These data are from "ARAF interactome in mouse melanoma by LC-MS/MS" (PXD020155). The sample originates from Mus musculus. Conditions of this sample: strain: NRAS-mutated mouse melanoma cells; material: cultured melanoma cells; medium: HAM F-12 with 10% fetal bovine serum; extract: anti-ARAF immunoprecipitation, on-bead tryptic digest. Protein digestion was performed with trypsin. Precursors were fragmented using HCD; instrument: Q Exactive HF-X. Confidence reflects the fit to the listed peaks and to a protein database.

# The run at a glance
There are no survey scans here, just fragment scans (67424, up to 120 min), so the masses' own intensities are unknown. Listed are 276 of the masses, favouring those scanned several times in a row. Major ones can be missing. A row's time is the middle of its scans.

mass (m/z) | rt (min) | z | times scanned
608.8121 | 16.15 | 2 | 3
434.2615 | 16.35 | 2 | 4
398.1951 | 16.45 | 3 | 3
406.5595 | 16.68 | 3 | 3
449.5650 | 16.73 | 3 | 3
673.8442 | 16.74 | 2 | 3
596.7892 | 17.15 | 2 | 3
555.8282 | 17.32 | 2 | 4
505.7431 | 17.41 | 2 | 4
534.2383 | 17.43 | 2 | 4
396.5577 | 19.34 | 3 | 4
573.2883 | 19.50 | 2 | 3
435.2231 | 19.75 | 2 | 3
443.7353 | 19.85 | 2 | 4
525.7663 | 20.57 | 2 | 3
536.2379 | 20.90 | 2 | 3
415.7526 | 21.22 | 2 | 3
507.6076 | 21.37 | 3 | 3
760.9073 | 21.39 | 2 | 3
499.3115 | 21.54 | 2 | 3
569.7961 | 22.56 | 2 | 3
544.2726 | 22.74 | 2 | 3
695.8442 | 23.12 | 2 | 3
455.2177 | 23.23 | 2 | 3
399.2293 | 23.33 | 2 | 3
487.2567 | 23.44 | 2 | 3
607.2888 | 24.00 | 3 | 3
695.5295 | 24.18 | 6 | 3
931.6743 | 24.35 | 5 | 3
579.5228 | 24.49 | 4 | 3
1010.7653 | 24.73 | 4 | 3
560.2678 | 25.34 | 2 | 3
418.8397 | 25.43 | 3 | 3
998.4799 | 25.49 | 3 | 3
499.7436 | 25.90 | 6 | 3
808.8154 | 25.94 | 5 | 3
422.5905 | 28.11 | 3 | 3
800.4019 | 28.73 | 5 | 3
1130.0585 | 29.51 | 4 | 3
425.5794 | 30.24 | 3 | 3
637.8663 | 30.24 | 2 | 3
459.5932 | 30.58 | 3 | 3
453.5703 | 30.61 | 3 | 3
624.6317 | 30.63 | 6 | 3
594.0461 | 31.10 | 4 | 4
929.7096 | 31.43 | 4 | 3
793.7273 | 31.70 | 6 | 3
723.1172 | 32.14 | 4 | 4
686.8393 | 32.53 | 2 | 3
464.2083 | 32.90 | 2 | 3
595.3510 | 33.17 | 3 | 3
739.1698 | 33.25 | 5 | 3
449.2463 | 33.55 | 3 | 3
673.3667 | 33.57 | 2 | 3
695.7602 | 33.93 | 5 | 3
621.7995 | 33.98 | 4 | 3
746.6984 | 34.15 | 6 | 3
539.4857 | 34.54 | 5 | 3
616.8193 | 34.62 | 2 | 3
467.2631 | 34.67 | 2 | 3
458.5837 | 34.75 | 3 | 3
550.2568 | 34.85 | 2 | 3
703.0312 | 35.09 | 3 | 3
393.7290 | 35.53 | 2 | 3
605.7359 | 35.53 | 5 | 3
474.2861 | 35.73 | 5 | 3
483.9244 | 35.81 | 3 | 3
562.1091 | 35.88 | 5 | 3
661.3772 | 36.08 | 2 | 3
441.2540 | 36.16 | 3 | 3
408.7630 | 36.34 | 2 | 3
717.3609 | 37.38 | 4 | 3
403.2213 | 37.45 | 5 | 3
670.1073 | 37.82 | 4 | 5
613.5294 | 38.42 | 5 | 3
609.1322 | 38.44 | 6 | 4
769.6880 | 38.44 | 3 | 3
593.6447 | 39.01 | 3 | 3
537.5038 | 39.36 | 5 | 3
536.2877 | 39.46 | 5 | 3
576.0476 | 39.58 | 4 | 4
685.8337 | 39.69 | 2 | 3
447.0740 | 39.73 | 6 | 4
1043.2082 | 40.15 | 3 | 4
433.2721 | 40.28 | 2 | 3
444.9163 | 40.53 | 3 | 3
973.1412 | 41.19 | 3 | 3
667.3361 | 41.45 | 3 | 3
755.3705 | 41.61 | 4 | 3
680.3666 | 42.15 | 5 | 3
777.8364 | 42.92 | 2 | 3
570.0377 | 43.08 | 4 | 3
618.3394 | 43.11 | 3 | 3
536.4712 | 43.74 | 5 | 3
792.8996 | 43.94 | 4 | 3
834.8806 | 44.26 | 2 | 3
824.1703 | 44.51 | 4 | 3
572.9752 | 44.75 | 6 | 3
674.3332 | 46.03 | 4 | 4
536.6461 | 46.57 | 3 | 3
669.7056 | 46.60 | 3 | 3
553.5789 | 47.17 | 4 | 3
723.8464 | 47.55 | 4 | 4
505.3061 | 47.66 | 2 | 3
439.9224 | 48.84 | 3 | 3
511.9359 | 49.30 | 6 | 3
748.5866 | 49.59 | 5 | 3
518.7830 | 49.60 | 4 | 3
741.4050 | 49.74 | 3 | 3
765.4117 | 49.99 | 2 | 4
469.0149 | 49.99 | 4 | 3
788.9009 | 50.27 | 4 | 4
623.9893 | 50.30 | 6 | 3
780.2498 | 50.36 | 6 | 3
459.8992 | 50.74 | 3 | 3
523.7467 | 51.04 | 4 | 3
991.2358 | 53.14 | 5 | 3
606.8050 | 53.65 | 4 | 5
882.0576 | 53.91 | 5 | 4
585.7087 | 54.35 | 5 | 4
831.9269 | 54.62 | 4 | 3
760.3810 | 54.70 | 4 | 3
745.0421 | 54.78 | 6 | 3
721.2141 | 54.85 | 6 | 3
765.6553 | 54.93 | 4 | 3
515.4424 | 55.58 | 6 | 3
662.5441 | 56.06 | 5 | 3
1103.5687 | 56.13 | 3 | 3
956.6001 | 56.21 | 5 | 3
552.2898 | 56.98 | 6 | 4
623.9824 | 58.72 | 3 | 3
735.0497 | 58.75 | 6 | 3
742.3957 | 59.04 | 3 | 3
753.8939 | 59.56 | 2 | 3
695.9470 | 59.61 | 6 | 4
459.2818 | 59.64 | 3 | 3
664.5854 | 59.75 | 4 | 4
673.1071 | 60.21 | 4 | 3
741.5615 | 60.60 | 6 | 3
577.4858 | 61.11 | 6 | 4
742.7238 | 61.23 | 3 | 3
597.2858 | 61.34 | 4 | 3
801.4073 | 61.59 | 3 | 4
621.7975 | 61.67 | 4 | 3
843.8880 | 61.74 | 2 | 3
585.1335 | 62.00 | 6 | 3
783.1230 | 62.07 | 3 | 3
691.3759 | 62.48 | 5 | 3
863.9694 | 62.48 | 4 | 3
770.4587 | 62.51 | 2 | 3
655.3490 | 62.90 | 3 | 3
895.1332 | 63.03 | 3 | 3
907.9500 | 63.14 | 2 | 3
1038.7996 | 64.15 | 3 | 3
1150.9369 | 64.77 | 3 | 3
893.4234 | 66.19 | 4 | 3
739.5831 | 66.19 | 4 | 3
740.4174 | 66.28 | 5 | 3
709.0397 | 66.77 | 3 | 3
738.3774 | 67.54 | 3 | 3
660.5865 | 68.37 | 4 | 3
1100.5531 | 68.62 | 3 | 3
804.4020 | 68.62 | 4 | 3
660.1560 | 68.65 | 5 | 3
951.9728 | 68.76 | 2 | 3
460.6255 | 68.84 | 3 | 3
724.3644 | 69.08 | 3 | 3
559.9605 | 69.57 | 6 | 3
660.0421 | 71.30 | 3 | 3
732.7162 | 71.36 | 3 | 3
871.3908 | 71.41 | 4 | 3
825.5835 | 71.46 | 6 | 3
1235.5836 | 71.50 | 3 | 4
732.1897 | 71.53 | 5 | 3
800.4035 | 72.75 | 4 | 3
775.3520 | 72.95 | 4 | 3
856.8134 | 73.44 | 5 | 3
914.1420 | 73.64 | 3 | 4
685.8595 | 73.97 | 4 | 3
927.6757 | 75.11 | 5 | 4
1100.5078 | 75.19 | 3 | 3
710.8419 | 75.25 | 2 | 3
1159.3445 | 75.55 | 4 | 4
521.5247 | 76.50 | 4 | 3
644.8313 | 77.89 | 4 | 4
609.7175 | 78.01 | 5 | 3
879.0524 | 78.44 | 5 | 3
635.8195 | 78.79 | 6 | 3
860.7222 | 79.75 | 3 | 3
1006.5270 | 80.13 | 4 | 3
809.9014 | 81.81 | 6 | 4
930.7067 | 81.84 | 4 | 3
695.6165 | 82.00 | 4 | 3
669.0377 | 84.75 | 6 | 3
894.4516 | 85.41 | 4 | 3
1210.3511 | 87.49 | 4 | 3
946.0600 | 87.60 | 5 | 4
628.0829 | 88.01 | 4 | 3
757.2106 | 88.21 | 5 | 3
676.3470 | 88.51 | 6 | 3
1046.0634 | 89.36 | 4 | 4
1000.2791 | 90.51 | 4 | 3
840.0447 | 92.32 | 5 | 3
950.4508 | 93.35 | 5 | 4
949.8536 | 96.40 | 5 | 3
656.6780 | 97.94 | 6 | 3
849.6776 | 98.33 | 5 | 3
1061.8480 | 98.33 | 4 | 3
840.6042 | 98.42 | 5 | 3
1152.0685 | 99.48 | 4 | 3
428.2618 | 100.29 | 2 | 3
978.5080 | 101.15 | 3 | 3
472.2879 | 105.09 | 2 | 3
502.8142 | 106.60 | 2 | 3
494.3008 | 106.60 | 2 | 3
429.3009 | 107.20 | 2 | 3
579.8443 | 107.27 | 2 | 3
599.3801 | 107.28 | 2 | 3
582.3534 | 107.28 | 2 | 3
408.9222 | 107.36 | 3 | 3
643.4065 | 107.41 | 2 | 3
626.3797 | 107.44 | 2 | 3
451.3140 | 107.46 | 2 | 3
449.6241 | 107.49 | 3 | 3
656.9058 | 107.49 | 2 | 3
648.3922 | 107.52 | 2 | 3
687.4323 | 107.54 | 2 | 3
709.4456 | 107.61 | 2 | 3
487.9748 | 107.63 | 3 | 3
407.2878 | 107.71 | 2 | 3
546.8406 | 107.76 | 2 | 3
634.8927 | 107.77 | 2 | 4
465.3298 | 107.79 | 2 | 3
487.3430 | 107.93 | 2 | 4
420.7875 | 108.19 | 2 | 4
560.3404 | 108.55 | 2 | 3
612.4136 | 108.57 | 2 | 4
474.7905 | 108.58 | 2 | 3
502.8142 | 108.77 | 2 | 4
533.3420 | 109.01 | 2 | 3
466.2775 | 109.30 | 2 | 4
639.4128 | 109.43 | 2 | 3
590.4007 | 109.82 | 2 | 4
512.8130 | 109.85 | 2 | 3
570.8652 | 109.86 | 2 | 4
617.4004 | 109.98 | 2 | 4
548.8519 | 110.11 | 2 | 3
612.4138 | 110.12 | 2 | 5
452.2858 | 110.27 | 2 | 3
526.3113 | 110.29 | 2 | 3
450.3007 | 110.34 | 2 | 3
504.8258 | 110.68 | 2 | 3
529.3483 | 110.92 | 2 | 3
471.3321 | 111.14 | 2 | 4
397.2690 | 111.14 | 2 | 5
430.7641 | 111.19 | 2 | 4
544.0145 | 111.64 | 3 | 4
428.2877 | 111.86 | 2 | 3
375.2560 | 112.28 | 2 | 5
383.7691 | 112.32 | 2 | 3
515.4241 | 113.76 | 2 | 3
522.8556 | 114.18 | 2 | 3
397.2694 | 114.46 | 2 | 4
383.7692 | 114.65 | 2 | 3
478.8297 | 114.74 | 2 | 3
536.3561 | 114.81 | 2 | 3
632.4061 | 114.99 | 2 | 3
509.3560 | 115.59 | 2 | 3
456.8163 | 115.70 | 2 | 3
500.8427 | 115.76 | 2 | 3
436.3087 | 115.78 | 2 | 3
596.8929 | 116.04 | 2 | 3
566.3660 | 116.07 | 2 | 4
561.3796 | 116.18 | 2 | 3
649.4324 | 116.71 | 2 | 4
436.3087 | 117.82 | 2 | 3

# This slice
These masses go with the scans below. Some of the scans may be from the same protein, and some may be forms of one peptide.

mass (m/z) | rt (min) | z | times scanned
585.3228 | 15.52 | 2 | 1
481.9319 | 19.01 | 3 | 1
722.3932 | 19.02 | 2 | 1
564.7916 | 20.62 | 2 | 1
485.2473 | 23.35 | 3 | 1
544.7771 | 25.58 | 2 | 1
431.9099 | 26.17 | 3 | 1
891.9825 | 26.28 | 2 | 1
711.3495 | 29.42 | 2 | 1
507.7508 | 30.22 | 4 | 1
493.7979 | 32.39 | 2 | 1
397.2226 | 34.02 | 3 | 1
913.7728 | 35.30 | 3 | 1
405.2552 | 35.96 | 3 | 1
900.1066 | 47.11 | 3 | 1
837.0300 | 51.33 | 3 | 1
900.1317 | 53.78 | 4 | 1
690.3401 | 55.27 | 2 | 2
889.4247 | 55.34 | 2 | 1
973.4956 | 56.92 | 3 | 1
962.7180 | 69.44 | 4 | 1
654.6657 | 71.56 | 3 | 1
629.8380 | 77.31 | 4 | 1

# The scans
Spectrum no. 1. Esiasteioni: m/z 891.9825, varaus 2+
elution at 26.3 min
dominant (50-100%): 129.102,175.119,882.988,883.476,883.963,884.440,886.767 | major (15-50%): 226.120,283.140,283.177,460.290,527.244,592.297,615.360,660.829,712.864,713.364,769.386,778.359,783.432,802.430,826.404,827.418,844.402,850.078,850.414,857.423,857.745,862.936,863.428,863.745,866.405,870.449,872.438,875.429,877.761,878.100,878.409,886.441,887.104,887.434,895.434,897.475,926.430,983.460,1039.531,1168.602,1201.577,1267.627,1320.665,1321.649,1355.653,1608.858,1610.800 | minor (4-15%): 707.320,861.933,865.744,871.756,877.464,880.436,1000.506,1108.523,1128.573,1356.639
Peak annotations:
  175.119 y1
  615.360 y5
  1000.506 y8
  1128.573 y9
  783.432 b7
  1168.602 b10
  712.864 b12²⁺
  1608.858 b14
  1267.627 y10-NH3
  882.988 p-H2O²⁺
  883.476 p-NH3²⁺
  713.364 b12²⁺ 13C
Rank 1: ISQAVRQQQEQQLAR (prob. 0.90)

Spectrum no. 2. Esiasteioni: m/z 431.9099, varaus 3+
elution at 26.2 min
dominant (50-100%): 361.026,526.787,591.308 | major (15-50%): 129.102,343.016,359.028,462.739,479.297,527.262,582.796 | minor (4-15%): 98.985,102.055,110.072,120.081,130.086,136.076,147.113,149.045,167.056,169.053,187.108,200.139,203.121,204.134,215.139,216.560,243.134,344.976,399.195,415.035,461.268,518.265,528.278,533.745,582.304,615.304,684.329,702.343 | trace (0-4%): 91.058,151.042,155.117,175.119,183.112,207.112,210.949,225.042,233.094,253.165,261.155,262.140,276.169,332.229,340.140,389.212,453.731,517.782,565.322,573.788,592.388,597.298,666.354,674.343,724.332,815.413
Peak annotations:
  147.113 y1
  204.134 y2
  332.229 y3
  479.297 y4
  592.388 y5
  528.278 b4
  615.304 b5
  702.343 b6
  815.413 b7
  129.102 y1-H2O
  130.086 y1-NH3
  187.108 y2-NH3
  582.304 y10-NH3²⁺
  253.165 b2-NH3
  597.298 b5-H2O
  684.329 b6-H2O
  674.343 a6
  102.055 E immonium
  120.081 F immonium
Rank 1: LREESSIFKGK (prob. 0.99)

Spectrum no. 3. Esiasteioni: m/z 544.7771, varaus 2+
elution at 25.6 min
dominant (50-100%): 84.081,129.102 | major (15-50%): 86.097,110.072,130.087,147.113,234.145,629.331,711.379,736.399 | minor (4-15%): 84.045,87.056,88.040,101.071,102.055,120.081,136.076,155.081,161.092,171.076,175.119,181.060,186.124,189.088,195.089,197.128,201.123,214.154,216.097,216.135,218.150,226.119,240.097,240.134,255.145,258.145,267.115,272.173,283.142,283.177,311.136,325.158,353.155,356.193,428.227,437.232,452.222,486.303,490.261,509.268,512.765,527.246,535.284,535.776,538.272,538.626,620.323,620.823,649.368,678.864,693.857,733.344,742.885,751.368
Peak annotations:
  175.119 y1
  272.173 y2
  486.303 y4
  649.368 y5
  736.399 y6
  437.232 y7²⁺
  216.097 b3
  353.155 b4
  255.145 y2-NH3
  428.227 y7-H2O²⁺
  535.776 p-H2O²⁺
  86.097 L/I immonium
  110.072 H immonium
  136.076 Y immonium
Rank 1: ASGHSYTLPR (prob. 0.99)

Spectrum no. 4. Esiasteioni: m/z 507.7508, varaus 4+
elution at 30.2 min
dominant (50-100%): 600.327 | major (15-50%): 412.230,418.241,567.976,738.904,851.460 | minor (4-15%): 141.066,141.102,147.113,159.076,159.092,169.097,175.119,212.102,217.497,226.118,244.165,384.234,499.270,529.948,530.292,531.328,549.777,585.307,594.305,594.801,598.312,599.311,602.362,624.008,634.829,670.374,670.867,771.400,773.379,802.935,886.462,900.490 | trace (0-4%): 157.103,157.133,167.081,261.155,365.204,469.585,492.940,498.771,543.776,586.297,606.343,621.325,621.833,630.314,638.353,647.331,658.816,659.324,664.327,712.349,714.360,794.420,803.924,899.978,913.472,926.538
Peak annotations:
  147.113 y1
  261.155 y2
  543.776 y9²⁺
  594.305 y10²⁺
  658.816 y11²⁺
  412.230 b4
  598.312 b5
  712.349 b6
  384.234 a4
  159.092 W immonium
  659.324 y11²⁺ 13C
Rank 1: RSPAWNETGRQPNSWNK (prob. 0.90)
Looks chimeric with: KLNESQAPK, charge 2, m/z 507.78; its peaks: y2 244.165, y5 530.292, b7 771.400, y7 773.379, y8 886.462

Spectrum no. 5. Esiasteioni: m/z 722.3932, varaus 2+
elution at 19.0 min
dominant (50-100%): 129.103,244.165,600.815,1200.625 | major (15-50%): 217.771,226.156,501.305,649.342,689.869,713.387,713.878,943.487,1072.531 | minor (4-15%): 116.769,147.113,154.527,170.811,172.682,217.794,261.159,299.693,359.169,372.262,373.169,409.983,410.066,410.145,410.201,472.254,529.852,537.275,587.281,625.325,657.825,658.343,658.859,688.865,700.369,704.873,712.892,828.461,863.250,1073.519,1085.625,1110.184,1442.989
Peak annotations:
  147.113 y1
  244.165 y2
  372.262 y3
  501.305 y4
  1085.625 y9
  359.169 b3
  587.281 b5
  700.369 b6
  828.461 b7
  943.487 b8
  1072.531 b9
  1200.625 b10
  600.815 b10²⁺
  649.342 b11²⁺
  129.103 y1-H2O
  226.156 y2-H2O
  713.387 p-H2O²⁺
  713.878 p-NH3²⁺
Rank 1: RSDVELKDEKPK (prob. 0.99)

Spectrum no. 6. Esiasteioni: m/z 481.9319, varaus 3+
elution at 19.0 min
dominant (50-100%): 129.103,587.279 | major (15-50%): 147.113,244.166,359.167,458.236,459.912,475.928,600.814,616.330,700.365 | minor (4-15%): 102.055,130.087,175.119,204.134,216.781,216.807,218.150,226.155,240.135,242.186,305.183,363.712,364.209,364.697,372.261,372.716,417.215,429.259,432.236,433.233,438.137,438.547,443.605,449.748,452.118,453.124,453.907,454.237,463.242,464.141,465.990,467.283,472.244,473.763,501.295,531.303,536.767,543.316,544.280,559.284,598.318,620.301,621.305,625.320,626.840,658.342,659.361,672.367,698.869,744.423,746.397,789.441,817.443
The same neutral mass as scan 5, at another charge and at about the same time. Shared peaks include scan 5's b3, b5, b6, b10²⁺, y1, y2 and y3.
Peak annotations:
  147.113 y1
  244.166 y2
  372.261 y3
  616.330 y5
  744.423 y6
  372.716 y6²⁺
  429.259 y7²⁺
  543.316 y9²⁺
  359.167 b3
  458.236 b4
  587.279 b5
  700.365 b6
  472.244 b8²⁺
  536.767 b9²⁺
  600.814 b10²⁺
  129.103 y1-H2O
  130.087 y1-NH3
  226.155 y2-H2O
  598.318 y5-H2O
  363.712 y6-H2O²⁺
  463.242 b8-H2O²⁺
  559.284 a5
  672.367 a6
  475.928 p-H2O³⁺
  242.186 internal-LK
  102.055 E immonium
Rank 1: RSDVELKDEKPK (prob. 0.99)

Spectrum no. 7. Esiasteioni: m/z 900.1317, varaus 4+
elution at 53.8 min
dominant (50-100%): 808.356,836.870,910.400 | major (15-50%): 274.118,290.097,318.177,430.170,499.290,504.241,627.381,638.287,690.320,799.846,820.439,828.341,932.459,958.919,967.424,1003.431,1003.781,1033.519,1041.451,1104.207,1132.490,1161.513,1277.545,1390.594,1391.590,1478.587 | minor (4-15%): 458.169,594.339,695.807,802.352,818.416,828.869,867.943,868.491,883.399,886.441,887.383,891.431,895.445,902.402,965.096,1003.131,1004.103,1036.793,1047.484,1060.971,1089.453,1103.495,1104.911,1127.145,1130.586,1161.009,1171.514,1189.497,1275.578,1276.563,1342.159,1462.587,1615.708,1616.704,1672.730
Peak annotations:
  318.177 y3
  504.241 y5
  690.320 y6
  818.416 y7
  932.459 y8
  1047.484 y9
  1161.513 y10
  1275.578 y11
  638.287 y11²⁺
  1390.594 y12
  695.807 y12²⁺
  1615.708 y14
  808.356 y14²⁺
  1672.730 y15
  836.870 y15²⁺
  910.400 y16²⁺
  967.424 y17²⁺
  1132.490 y20²⁺
  1161.009 y21²⁺
  965.096 y26³⁺
  1041.451 y28³⁺
  290.097 b3
  1478.587 b14
  799.846 y14-NH3²⁺
  958.919 y17-NH3²⁺
  458.169 b4-H2O
  274.118 internal-SW
  430.170 internal-WGEG
  1391.590 y12 13C
  1616.704 y14 13C
Rank 1: SDSWDNNNRSTGGSWNFGPQDNNDNKWGEGNK (prob. 0.99)

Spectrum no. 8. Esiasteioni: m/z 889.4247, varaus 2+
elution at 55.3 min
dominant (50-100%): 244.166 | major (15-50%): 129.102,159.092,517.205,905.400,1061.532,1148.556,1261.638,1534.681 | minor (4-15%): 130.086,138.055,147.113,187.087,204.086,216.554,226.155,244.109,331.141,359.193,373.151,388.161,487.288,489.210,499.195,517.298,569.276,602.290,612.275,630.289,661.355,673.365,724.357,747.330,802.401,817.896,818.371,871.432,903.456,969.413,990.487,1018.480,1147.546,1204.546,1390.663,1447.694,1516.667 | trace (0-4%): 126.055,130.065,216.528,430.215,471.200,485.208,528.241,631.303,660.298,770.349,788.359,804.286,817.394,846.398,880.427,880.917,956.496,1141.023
Peak annotations:
  147.113 y1
  244.166 y2
  359.193 y3
  487.288 y4
  673.365 y5
  802.401 y6
  903.456 y7
  990.487 y8
  1061.532 y9
  1148.556 y10
  1261.638 y11
  1447.694 y13
  724.357 y13²⁺
  817.394 y14²⁺
  331.141 b3
  388.161 b4
  517.205 b5
  630.289 b6
  788.359 b8
  1534.681 b14
  129.102 y1-H2O
  130.086 y1-NH3
  226.155 y2-H2O
  499.195 b5-H2O
  612.275 b6-H2O
  770.349 b8-H2O
  1516.667 b14-H2O
  489.210 a5
  602.290 a6
  880.427 p-H2O²⁺
  880.917 p-NH3²⁺
  244.109 internal-GW
  373.151 internal-WGE
  159.092 W immonium
  817.896 y14²⁺ 13C
Rank 1: SGWGELSASTEWKDPK (prob. 0.99)

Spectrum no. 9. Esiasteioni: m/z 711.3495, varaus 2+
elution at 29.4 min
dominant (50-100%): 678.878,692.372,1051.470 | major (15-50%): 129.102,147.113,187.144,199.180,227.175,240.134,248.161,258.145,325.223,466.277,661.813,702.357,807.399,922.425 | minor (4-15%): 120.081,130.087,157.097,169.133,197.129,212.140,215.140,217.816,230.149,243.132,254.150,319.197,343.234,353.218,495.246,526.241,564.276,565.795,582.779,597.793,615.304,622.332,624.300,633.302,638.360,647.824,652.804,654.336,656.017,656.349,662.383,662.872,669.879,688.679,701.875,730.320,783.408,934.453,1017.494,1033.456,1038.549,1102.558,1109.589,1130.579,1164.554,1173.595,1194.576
Peak annotations:
  147.113 y1
  466.277 y3
  692.372 y5
  807.399 y6
  922.425 y7
  1051.470 y8
  526.241 y8²⁺
  1164.554 y9
  582.779 y9²⁺
  633.302 y10²⁺
  661.813 y11²⁺
  157.097 b2
  258.145 b3
  615.304 b6
  730.320 b7
  130.087 y1-NH3
  1033.456 y8-H2O
  624.300 y10-H2O²⁺
  652.804 y11-H2O²⁺
  240.134 b3-H2O
  353.218 b4-H2O
  129.102 a2
  230.149 a3
  187.144 internal-TI-CO
  197.129 internal-TI-H2O
  215.140 internal-TI
  243.132 internal-IE
Rank 1: VGTIEDDPEYRK (prob. 0.99)
Looks chimeric with: LLLM[Oxidation]SRNEEATK, charge 2, m/z 710.88; its peaks: b2 227.175, y2 248.161, y3 319.197, y8 934.453, b9 1102.558, b10 1173.595, y10 1194.576

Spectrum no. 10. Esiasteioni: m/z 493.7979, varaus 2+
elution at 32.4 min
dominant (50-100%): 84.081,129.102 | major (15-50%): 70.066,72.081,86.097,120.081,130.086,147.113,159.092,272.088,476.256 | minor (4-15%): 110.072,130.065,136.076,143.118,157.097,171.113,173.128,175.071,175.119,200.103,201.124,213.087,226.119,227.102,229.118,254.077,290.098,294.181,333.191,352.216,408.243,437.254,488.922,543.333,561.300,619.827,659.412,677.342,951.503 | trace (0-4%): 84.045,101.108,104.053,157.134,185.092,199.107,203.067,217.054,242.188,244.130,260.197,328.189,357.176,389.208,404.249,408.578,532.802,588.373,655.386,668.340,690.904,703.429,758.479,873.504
Peak annotations:
  147.113 y1
  404.249 y3
  588.373 y5
  659.412 y6
  758.479 y7
  873.504 y8
  437.254 y8²⁺
  229.118 b2
  328.189 b3
  129.102 y1-H2O
  130.086 y1-NH3
  201.124 a2
  357.176 internal-DVAA
  72.081 V immonium
  84.045 E-H2O immonium
  84.081 K-NH3 immonium
  86.097 L/I immonium
  101.108 K immonium
Rank 1: IDVAAIKEK (prob. 0.99)

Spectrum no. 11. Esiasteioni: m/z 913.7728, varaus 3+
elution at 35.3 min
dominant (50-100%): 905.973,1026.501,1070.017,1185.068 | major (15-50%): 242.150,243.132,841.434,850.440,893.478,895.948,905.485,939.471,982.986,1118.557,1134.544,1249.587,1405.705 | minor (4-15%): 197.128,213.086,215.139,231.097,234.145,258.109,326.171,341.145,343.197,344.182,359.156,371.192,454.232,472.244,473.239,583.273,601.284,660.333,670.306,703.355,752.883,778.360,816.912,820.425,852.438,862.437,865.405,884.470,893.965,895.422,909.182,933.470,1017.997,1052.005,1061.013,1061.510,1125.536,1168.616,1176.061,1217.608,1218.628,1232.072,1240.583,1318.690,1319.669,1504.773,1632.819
Peak annotations:
  234.145 y2
  862.437 y7
  933.470 y8
  1118.557 y10
  1217.608 y11
  1318.690 y12
  1405.705 y13
  703.355 y13²⁺
  1504.773 y14
  752.883 y14²⁺
  1632.819 y15
  816.912 y15²⁺
  852.438 y16²⁺
  895.948 y17²⁺
  939.471 y18²⁺
  982.986 y19²⁺
  1026.501 y20²⁺
  1070.017 y21²⁺
  1134.544 y22²⁺
  1185.068 y23²⁺
  1249.587 y24²⁺
  242.150 b3
  371.192 b4
  472.244 b5
  601.284 b6
  1061.013 b22²⁺
  1125.536 b23²⁺
  473.239 y4-NH3
  1017.997 y20-NH3²⁺
  1061.510 y21-NH3²⁺
  1176.061 y23-H2O²⁺
  1240.583 y24-H2O²⁺
  454.232 b5-H2O
  583.273 b6-H2O
  670.306 b7-H2O
  1052.005 b22-H2O²⁺
  343.197 a4
  213.086 internal-ET-H2O
  215.139 internal-LE-CO
  231.097 internal-ET
  243.132 internal-LE
  258.109 internal-EQ
  326.171 internal-LET-H2O
  344.182 internal-LET
Rank 1: GALETESSSSSAQVSTVGQASREQQSK (prob. 0.99)

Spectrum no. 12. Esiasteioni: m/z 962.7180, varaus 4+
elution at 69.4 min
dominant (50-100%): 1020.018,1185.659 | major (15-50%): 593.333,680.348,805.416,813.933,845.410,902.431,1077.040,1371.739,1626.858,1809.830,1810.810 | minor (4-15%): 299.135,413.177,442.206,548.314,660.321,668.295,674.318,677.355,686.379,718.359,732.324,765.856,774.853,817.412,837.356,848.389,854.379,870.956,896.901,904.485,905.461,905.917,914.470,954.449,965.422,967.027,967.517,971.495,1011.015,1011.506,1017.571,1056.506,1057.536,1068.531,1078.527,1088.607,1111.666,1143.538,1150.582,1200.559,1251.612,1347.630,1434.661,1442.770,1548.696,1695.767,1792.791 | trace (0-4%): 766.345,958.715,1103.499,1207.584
Peak annotations:
  548.314 y5
  677.355 y6
  805.416 y7
  904.485 y8
  1017.571 y9
  1088.607 y10
  1185.659 y11
  593.333 y11²⁺
  1371.739 y12
  686.379 y12²⁺
  1442.770 y13
  1626.858 y15
  813.933 y15²⁺
  870.956 y16²⁺
  914.470 y17²⁺
  971.495 y18²⁺
  1020.018 y19²⁺
  680.348 y19³⁺
  1077.040 y20²⁺
  718.359 y20³⁺
  1150.582 y21²⁺
  1207.584 y22²⁺
  732.324 b7
  845.410 b8
  902.431 b9
  1056.506 b11
  1143.538 b12
  1200.559 b13
  1347.630 b14
  674.318 b14²⁺
  1434.661 b15
  1548.696 b16
  774.853 b16²⁺
  1695.767 b17
  848.389 b17²⁺
  905.461 y17-H2O²⁺
  1011.015 y19-H2O²⁺
  1011.506 y19-NH3²⁺
  1068.531 y20-NH3²⁺
  765.856 b16-H2O²⁺
  766.345 b16-NH3²⁺
  1792.791 b18-NH3
  896.901 b18-NH3²⁺
  817.412 a8
  299.135 internal-PNS
  413.177 internal-NPNS
  442.206 internal-PSAW
Rank 1: STSGQDRIGPGSGFSNFNPNSNPSAWPALVQEGTSRK (prob. 0.99)

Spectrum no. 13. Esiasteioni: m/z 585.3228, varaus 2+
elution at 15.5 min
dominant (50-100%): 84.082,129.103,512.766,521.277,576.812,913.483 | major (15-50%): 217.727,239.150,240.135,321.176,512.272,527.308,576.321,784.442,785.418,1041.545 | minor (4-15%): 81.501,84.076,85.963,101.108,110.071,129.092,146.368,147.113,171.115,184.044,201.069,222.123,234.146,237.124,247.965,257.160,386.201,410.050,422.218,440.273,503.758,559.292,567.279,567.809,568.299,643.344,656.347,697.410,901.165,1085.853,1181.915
Peak annotations:
  147.113 y1
  440.273 y3
  527.308 y4
  697.410 y6
  784.442 y7
  913.483 y8
  1041.545 y9
  521.277 y9²⁺
  257.160 b2
  386.201 b3
  643.344 b6
  512.272 b9²⁺
  129.103 y1-H2O
  512.766 y9-NH3²⁺
  239.150 b2-H2O
  240.135 b2-NH3
  503.758 b9-NH3²⁺
  101.108 a1
  576.321 p-H2O²⁺
  576.812 p-NH3²⁺
  171.115 internal-GI
  84.082 K-NH3 immonium
  110.071 H immonium
Rank 1: KQESGISHRK (prob. 0.99)

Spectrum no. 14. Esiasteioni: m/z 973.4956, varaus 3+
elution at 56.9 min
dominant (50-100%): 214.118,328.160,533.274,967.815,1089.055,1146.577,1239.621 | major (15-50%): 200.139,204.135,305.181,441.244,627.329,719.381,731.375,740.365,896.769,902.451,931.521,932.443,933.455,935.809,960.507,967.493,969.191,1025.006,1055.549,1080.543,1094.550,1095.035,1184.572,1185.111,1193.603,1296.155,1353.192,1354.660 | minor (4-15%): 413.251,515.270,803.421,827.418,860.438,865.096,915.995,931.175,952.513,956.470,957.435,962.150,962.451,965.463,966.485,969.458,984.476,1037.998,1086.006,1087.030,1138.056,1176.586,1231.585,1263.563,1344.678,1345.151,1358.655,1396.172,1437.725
Peak annotations:
  204.135 y2
  305.181 y3
  533.274 y5
  731.375 y7
  1055.549 y10
  1437.725 y13
  719.381 y13²⁺
  803.421 y15²⁺
  860.438 y17²⁺
  1025.006 y20²⁺
  1089.055 y21²⁺
  1146.577 y22²⁺
  1239.621 y23²⁺
  1296.155 y24²⁺
  1353.192 y25²⁺
  902.451 y25³⁺
  214.118 b2
  328.160 b3
  441.244 b4
  627.329 b5
  984.476 b8
  932.443 b17²⁺
  1037.998 b19²⁺
  1094.550 b20²⁺
  1193.603 b22²⁺
  515.270 y5-H2O
  827.418 y8-NH3
  1080.543 y21-NH3²⁺
  1138.056 y22-NH3²⁺
  1344.678 y25-NH3²⁺
  966.485 b8-H2O
  1184.572 b22-H2O²⁺
  413.251 a4
  967.493 p-H2O³⁺
  967.815 p-NH3³⁺
Rank 1: NVNLWDKNSQGGPAPREPNLPTPMTGK (prob. 0.99)

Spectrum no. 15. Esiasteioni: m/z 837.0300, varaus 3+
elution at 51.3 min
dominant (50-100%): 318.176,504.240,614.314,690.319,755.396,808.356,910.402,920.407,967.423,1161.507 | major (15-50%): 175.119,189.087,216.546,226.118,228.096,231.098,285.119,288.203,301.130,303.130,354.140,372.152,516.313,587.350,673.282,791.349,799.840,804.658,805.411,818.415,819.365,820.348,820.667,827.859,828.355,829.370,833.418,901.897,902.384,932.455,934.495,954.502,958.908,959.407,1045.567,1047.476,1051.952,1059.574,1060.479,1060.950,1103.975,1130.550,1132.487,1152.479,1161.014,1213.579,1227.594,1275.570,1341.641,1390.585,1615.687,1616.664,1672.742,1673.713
Compared with scan 7, the neutral mass is about 1088.43 Da lighter. Recurring here: scan 7's y11, y12, y14, y14²⁺, y15, y17²⁺, y20²⁺ and y21²⁺.
Peak annotations:
  318.176 y3
  504.240 y5
  690.319 y6
  818.415 y7
  932.455 y8
  1047.476 y9
  1275.570 y11
  1390.585 y12
  1615.687 y14
  808.356 y14²⁺
  1672.742 y15
  967.423 y17²⁺
  1103.975 y19²⁺
  1132.487 y20²⁺
  1161.014 y21²⁺
  189.087 b2
  303.130 b4
  799.840 y14-NH3²⁺
  827.859 y15-H2O²⁺
  828.355 y15-NH3²⁺
  901.897 y16-NH3²⁺
  958.908 y17-NH3²⁺
  1051.952 y18-NH3²⁺
  1152.479 y21-NH3²⁺
  228.096 b3-H2O
  285.119 b4-H2O
  372.152 b5-H2O
  226.118 internal-PQ
  301.130 internal-WN
  959.407 y17-NH3²⁺ 13C
  1161.507 y21²⁺ 13C
Rank 1: STGGSWNFGPQDNNDNKWGEGNK (prob. 0.99)

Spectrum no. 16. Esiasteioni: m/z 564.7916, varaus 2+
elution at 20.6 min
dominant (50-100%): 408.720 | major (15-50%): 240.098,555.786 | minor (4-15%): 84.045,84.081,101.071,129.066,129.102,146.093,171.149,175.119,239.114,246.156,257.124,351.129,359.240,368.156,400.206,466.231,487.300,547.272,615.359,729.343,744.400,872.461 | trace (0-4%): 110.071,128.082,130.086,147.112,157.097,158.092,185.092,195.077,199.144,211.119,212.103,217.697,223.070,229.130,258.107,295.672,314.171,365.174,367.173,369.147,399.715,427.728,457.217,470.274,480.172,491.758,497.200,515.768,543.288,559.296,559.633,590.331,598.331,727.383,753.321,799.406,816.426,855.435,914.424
Peak annotations:
  175.119 y1
  246.156 y2
  359.240 y3
  487.300 y4
  615.359 y5
  744.400 y6
  872.461 y7
  257.124 b2
  158.092 y1-NH3
  470.274 y4-NH3
  598.331 y5-NH3
  855.435 y7-NH3
  427.728 y7-H2O²⁺
  491.758 y8-H2O²⁺
  239.114 b2-H2O
  240.098 b2-NH3
  367.173 b3-H2O
  368.156 b3-NH3
  497.200 b4-NH3
  753.321 b6-NH3
  101.071 a1
  229.130 a2
  555.786 p-H2O²⁺
  258.107 internal-QE
  84.045 E-H2O immonium
Rank 1: QQQEQQLAR (prob. 0.99)

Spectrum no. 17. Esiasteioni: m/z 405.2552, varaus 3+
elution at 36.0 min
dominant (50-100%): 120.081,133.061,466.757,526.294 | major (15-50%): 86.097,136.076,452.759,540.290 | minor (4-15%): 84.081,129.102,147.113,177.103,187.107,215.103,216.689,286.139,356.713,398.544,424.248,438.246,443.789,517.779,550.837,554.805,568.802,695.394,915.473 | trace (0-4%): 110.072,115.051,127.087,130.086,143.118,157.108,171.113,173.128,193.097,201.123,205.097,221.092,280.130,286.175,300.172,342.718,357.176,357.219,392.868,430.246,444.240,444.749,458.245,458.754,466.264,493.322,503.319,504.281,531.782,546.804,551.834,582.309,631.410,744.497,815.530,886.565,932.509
Relative to scan 10, the neutral mass is about 227.16 Da heavier. The peaks in common include that scan's y1. Moved by the same mass, divided by the ion's charge: scan 10's y3 to 631.410 (y5 here), y5 to 815.530 (y7 here), y6 to 886.565 (y8 here), y8²⁺ to 550.837 (y10²⁺ here).
Peak annotations:
  147.113 y1
  503.319 y4
  631.410 y5
  744.497 y6
  815.530 y7
  886.565 y8
  443.789 y8²⁺
  493.322 y9²⁺
  550.837 y10²⁺
  129.102 y1-H2O
  130.086 y1-NH3
  201.123 a2
  84.081 K-NH3 immonium
  86.097 L/I immonium
Rank 1: IDVAAIKEKVK (prob. 0.90)

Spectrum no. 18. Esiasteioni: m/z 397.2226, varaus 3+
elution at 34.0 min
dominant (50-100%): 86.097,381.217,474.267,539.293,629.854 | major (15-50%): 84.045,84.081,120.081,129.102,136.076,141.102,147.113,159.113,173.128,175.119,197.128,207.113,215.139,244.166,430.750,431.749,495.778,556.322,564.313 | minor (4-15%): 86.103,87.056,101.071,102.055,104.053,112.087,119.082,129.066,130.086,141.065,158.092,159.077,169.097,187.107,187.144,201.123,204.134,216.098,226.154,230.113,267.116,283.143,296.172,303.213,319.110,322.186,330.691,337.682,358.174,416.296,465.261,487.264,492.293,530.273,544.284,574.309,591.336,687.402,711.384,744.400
Peak annotations:
  175.119 y1
  330.691 y5²⁺
  381.217 y6²⁺
  430.750 y7²⁺
  474.267 y8²⁺
  158.092 y1-NH3
  744.400 y6-NH3
  465.261 y8-H2O²⁺
  102.055 a1
  215.139 a2
  84.045 E-H2O immonium
  86.097 L/I immonium
  112.087 R-NH3 immonium
Rank 1: ELSVTISRER (prob. 0.99)

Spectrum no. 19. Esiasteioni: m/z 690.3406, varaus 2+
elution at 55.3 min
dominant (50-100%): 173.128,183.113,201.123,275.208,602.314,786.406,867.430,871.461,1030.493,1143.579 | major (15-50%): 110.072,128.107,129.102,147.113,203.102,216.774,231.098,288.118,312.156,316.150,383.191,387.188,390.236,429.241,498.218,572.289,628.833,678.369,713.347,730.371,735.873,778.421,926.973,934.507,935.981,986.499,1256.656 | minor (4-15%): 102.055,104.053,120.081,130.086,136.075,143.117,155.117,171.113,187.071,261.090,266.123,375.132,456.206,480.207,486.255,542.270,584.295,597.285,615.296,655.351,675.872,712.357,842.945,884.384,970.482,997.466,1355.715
Peak annotations:
  778.421 y7
  934.507 y9
  261.090 b2
  375.132 b3
  102.055 E immonium
  104.053 M immonium
  120.081 F immonium
Rank 1: MENAGVNFVVSGR (prob. 0.90)
Looks chimeric with: VTEGLTDVILYHQPDDKK, charge 3, m/z 691.03; its peaks: y1 147.113, b2 201.123, y2 275.208, b4 387.188, y3 390.236, y5 602.314, y6 730.371, y7 867.430, y8 1030.493, y9 1143.579, y10 1256.656

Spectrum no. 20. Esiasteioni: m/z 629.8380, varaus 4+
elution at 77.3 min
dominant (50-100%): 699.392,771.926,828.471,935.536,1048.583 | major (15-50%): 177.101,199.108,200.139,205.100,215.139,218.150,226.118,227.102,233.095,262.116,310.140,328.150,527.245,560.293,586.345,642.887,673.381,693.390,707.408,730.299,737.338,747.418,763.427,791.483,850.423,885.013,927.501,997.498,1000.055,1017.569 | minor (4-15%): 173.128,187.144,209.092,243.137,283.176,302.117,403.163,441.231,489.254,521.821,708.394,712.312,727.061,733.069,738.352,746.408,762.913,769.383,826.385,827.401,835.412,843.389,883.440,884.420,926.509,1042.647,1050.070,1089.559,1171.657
Peak annotations:
  218.150 y2
  1042.647 y9
  521.821 y9²⁺
  586.345 y10²⁺
  642.887 y11²⁺
  707.408 y12²⁺
  771.926 y13²⁺
  828.471 y14²⁺
  885.013 y15²⁺
  935.536 y16²⁺
  1000.055 y17²⁺
  1048.583 y18²⁺
  699.392 y18³⁺
  733.069 y19³⁺
  233.095 b2
  200.139 y2-H2O
  762.913 y13-H2O²⁺
  302.117 b3-H2O
  403.163 b4-H2O
  730.299 b7-H2O
  843.389 b8-H2O
  205.100 a2
  187.144 internal-TL-CO
  199.108 internal-TP
  209.092 internal-PE-H2O
  215.139 internal-TL
  227.102 internal-PE
  310.140 internal-TPE-H2O
  328.150 internal-TPE
  441.231 internal-PETL
Rank 1: MTSTPETLLEEIEAKNRELIAK (prob. 0.99)

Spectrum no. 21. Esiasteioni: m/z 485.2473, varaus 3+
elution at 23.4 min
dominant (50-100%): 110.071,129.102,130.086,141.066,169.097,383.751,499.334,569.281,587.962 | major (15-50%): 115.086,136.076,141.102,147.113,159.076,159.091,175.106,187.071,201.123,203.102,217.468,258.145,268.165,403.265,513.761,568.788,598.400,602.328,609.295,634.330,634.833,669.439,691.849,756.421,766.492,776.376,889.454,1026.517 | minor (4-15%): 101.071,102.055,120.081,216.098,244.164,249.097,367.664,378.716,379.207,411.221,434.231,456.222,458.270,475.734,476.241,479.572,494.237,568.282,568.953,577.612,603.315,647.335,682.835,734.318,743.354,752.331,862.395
Peak annotations:
  147.113 y1
  403.265 y3
  647.335 y5
  776.376 y6
  889.454 y7
  1026.517 y8
  513.761 y8²⁺
  634.330 y10²⁺
  691.849 y11²⁺
  187.071 b2
  129.102 y1-H2O
  130.086 y1-NH3
  258.145 y2-NH3
  568.788 y9-H2O²⁺
  569.281 y9-NH3²⁺
  682.835 y11-H2O²⁺
  159.076 a2
  479.572 p-NH3³⁺
  379.207 internal-IQH
  494.237 internal-DIQH
  101.071 Q immonium
  102.055 E immonium
  110.071 H immonium
  634.833 y10²⁺ 13C
Rank 1: ADIQHLEEDKQK (prob. 0.99)

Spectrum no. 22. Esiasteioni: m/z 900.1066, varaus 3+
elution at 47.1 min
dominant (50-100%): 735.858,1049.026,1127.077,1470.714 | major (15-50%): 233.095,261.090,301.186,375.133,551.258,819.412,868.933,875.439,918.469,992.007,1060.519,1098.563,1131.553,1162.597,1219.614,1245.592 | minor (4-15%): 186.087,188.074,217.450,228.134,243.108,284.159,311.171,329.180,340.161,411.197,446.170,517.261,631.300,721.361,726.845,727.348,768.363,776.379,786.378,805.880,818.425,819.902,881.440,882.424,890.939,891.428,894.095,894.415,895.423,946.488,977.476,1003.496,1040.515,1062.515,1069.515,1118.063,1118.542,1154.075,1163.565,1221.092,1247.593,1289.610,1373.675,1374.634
Peak annotations:
  301.186 y3
  517.261 y5
  631.300 y6
  768.363 y7
  881.440 y8
  819.412 y15²⁺
  868.933 y16²⁺
  918.469 y17²⁺
  992.007 y18²⁺
  1049.026 y19²⁺
  1098.563 y20²⁺
  1127.077 y21²⁺
  1162.597 y22²⁺
  1219.614 y23²⁺
  261.090 b2
  375.133 b3
  446.170 b4
  284.159 y3-NH3
  1040.515 y19-NH3²⁺
  1118.063 y21-H2O²⁺
  1154.075 y22-NH3²⁺
  233.095 a2
  894.095 p-H2O³⁺
  186.087 internal-NA
  228.134 internal-AGV
  243.108 internal-NAG
Rank 1: MENAGVNFVVSGREQAQIHNTDGPK (prob. 0.99)

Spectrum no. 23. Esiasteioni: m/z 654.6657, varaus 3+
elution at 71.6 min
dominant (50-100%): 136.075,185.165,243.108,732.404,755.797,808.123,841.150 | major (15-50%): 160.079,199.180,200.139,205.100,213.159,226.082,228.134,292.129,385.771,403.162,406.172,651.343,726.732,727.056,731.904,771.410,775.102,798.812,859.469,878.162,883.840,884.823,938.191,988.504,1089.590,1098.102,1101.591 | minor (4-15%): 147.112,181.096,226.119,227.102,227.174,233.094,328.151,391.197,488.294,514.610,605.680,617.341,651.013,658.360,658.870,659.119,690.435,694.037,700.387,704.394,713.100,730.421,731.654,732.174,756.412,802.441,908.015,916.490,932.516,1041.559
Relative to scan 20, this peptide measures about 554.35 Da lighter. Recurring here: that scan's b2. Moved by the same mass, divided by the ion's charge: that scan's y9 to 488.294 (y4 here), y16²⁺ to 658.360 (y11²⁺ here), y18²⁺ to 771.410 (y13²⁺ here).
Peak annotations:
  488.294 y4
  617.341 y5
  730.421 y6
  859.469 y7
  988.504 y8
  1101.591 y9
  658.360 y11²⁺
  771.410 y13²⁺
  233.094 b2
  403.162 b4-H2O
  205.100 a2
  292.129 a3
Rank 1: MTSTPETLLEEIEAKNR (prob. 0.99)

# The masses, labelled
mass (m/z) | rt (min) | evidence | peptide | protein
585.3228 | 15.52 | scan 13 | KQESGISHRK | Upf3b
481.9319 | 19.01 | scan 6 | RSDVELKDEKPK | Upf3b
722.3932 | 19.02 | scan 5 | RSDVELKDEKPK | Upf3b
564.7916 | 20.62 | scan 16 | QQQEQQLAR | Tnrc6b
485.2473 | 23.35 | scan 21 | ADIQHLEEDKQK | Cep55
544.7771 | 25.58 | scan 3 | ASGHSYTLPR | Upf3b
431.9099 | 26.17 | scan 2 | LREESSIFKGK | Cep55
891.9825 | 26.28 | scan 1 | ISQAVRQQQEQQLAR | Tnrc6b
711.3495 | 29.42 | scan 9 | VGTIEDDPEYRK | Upf3b
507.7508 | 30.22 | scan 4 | RSPAWNETGRQPNSWNK | Tnrc6b
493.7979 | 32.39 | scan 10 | IDVAAIKEK | Krr1
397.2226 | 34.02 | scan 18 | ELSVTISRER | Specc1
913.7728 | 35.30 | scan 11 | GALETESSSSSAQVSTVGQASREQQSK | Tnrc6b
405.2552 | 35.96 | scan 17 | IDVAAIKEKVK | Krr1
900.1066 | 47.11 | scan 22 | MENAGVNFVVSGREQAQIHNTDGPK | Tnrc6b
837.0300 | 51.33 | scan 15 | STGGSWNFGPQDNNDNKWGEGNK | Tnrc6b
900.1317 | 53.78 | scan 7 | SDSWDNNNRSTGGSWNFGPQDNNDNKWGEGNK | Tnrc6b
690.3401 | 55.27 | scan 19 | MENAGVNFVVSGR | Tnrc6b
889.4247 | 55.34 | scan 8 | SGWGELSASTEWKDPK | Tnrc6b
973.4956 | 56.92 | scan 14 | NVNLWDKNSQGGPAPREPNLPTPMTGK | Tnrc6b
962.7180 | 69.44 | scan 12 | STSGQDRIGPGSGFSNFNPNSNPSAWPALVQEGTSRK | Tnrc6b
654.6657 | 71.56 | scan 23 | MTSTPETLLEEIEAKNR | Upf3b
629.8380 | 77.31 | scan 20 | MTSTPETLLEEIEAKNRELIAK | Upf3b

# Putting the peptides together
- Scans 1, 4, 7, 8, 11, 12, 14, 15, 16, 19 and 22: 11 peptides of Trinucleotide repeat-containing gene 6B protein (Tnrc6b, Q8BKI2). These scans cover residues 323-411, 507-538, 715-730, 839-855, 940-966 and 1275-1289 of its 1810 residues.
- Scans 2 and 21: 2 peptides of Centrosomal protein of 55 kDa (Cep55, Q8BT07). These scans cover residues 288-299 and 306-316 of its 462 residues.
- Scans 3, 5, 6, 9, 13, 20 and 23: 6 peptides of UPF3 regulator of nonsense transcripts homolog B (yeast) (Upf3b, Q3ULL6). These scans cover residues 151-162, 174-195, 301-322 and 458-467 of its 472 residues.
- Scans 10 and 17: 2 peptides of KRR1 small subunit processome component homolog (Krr1, Q8BGA5). These scans cover residues 340-350 of its 380 residues.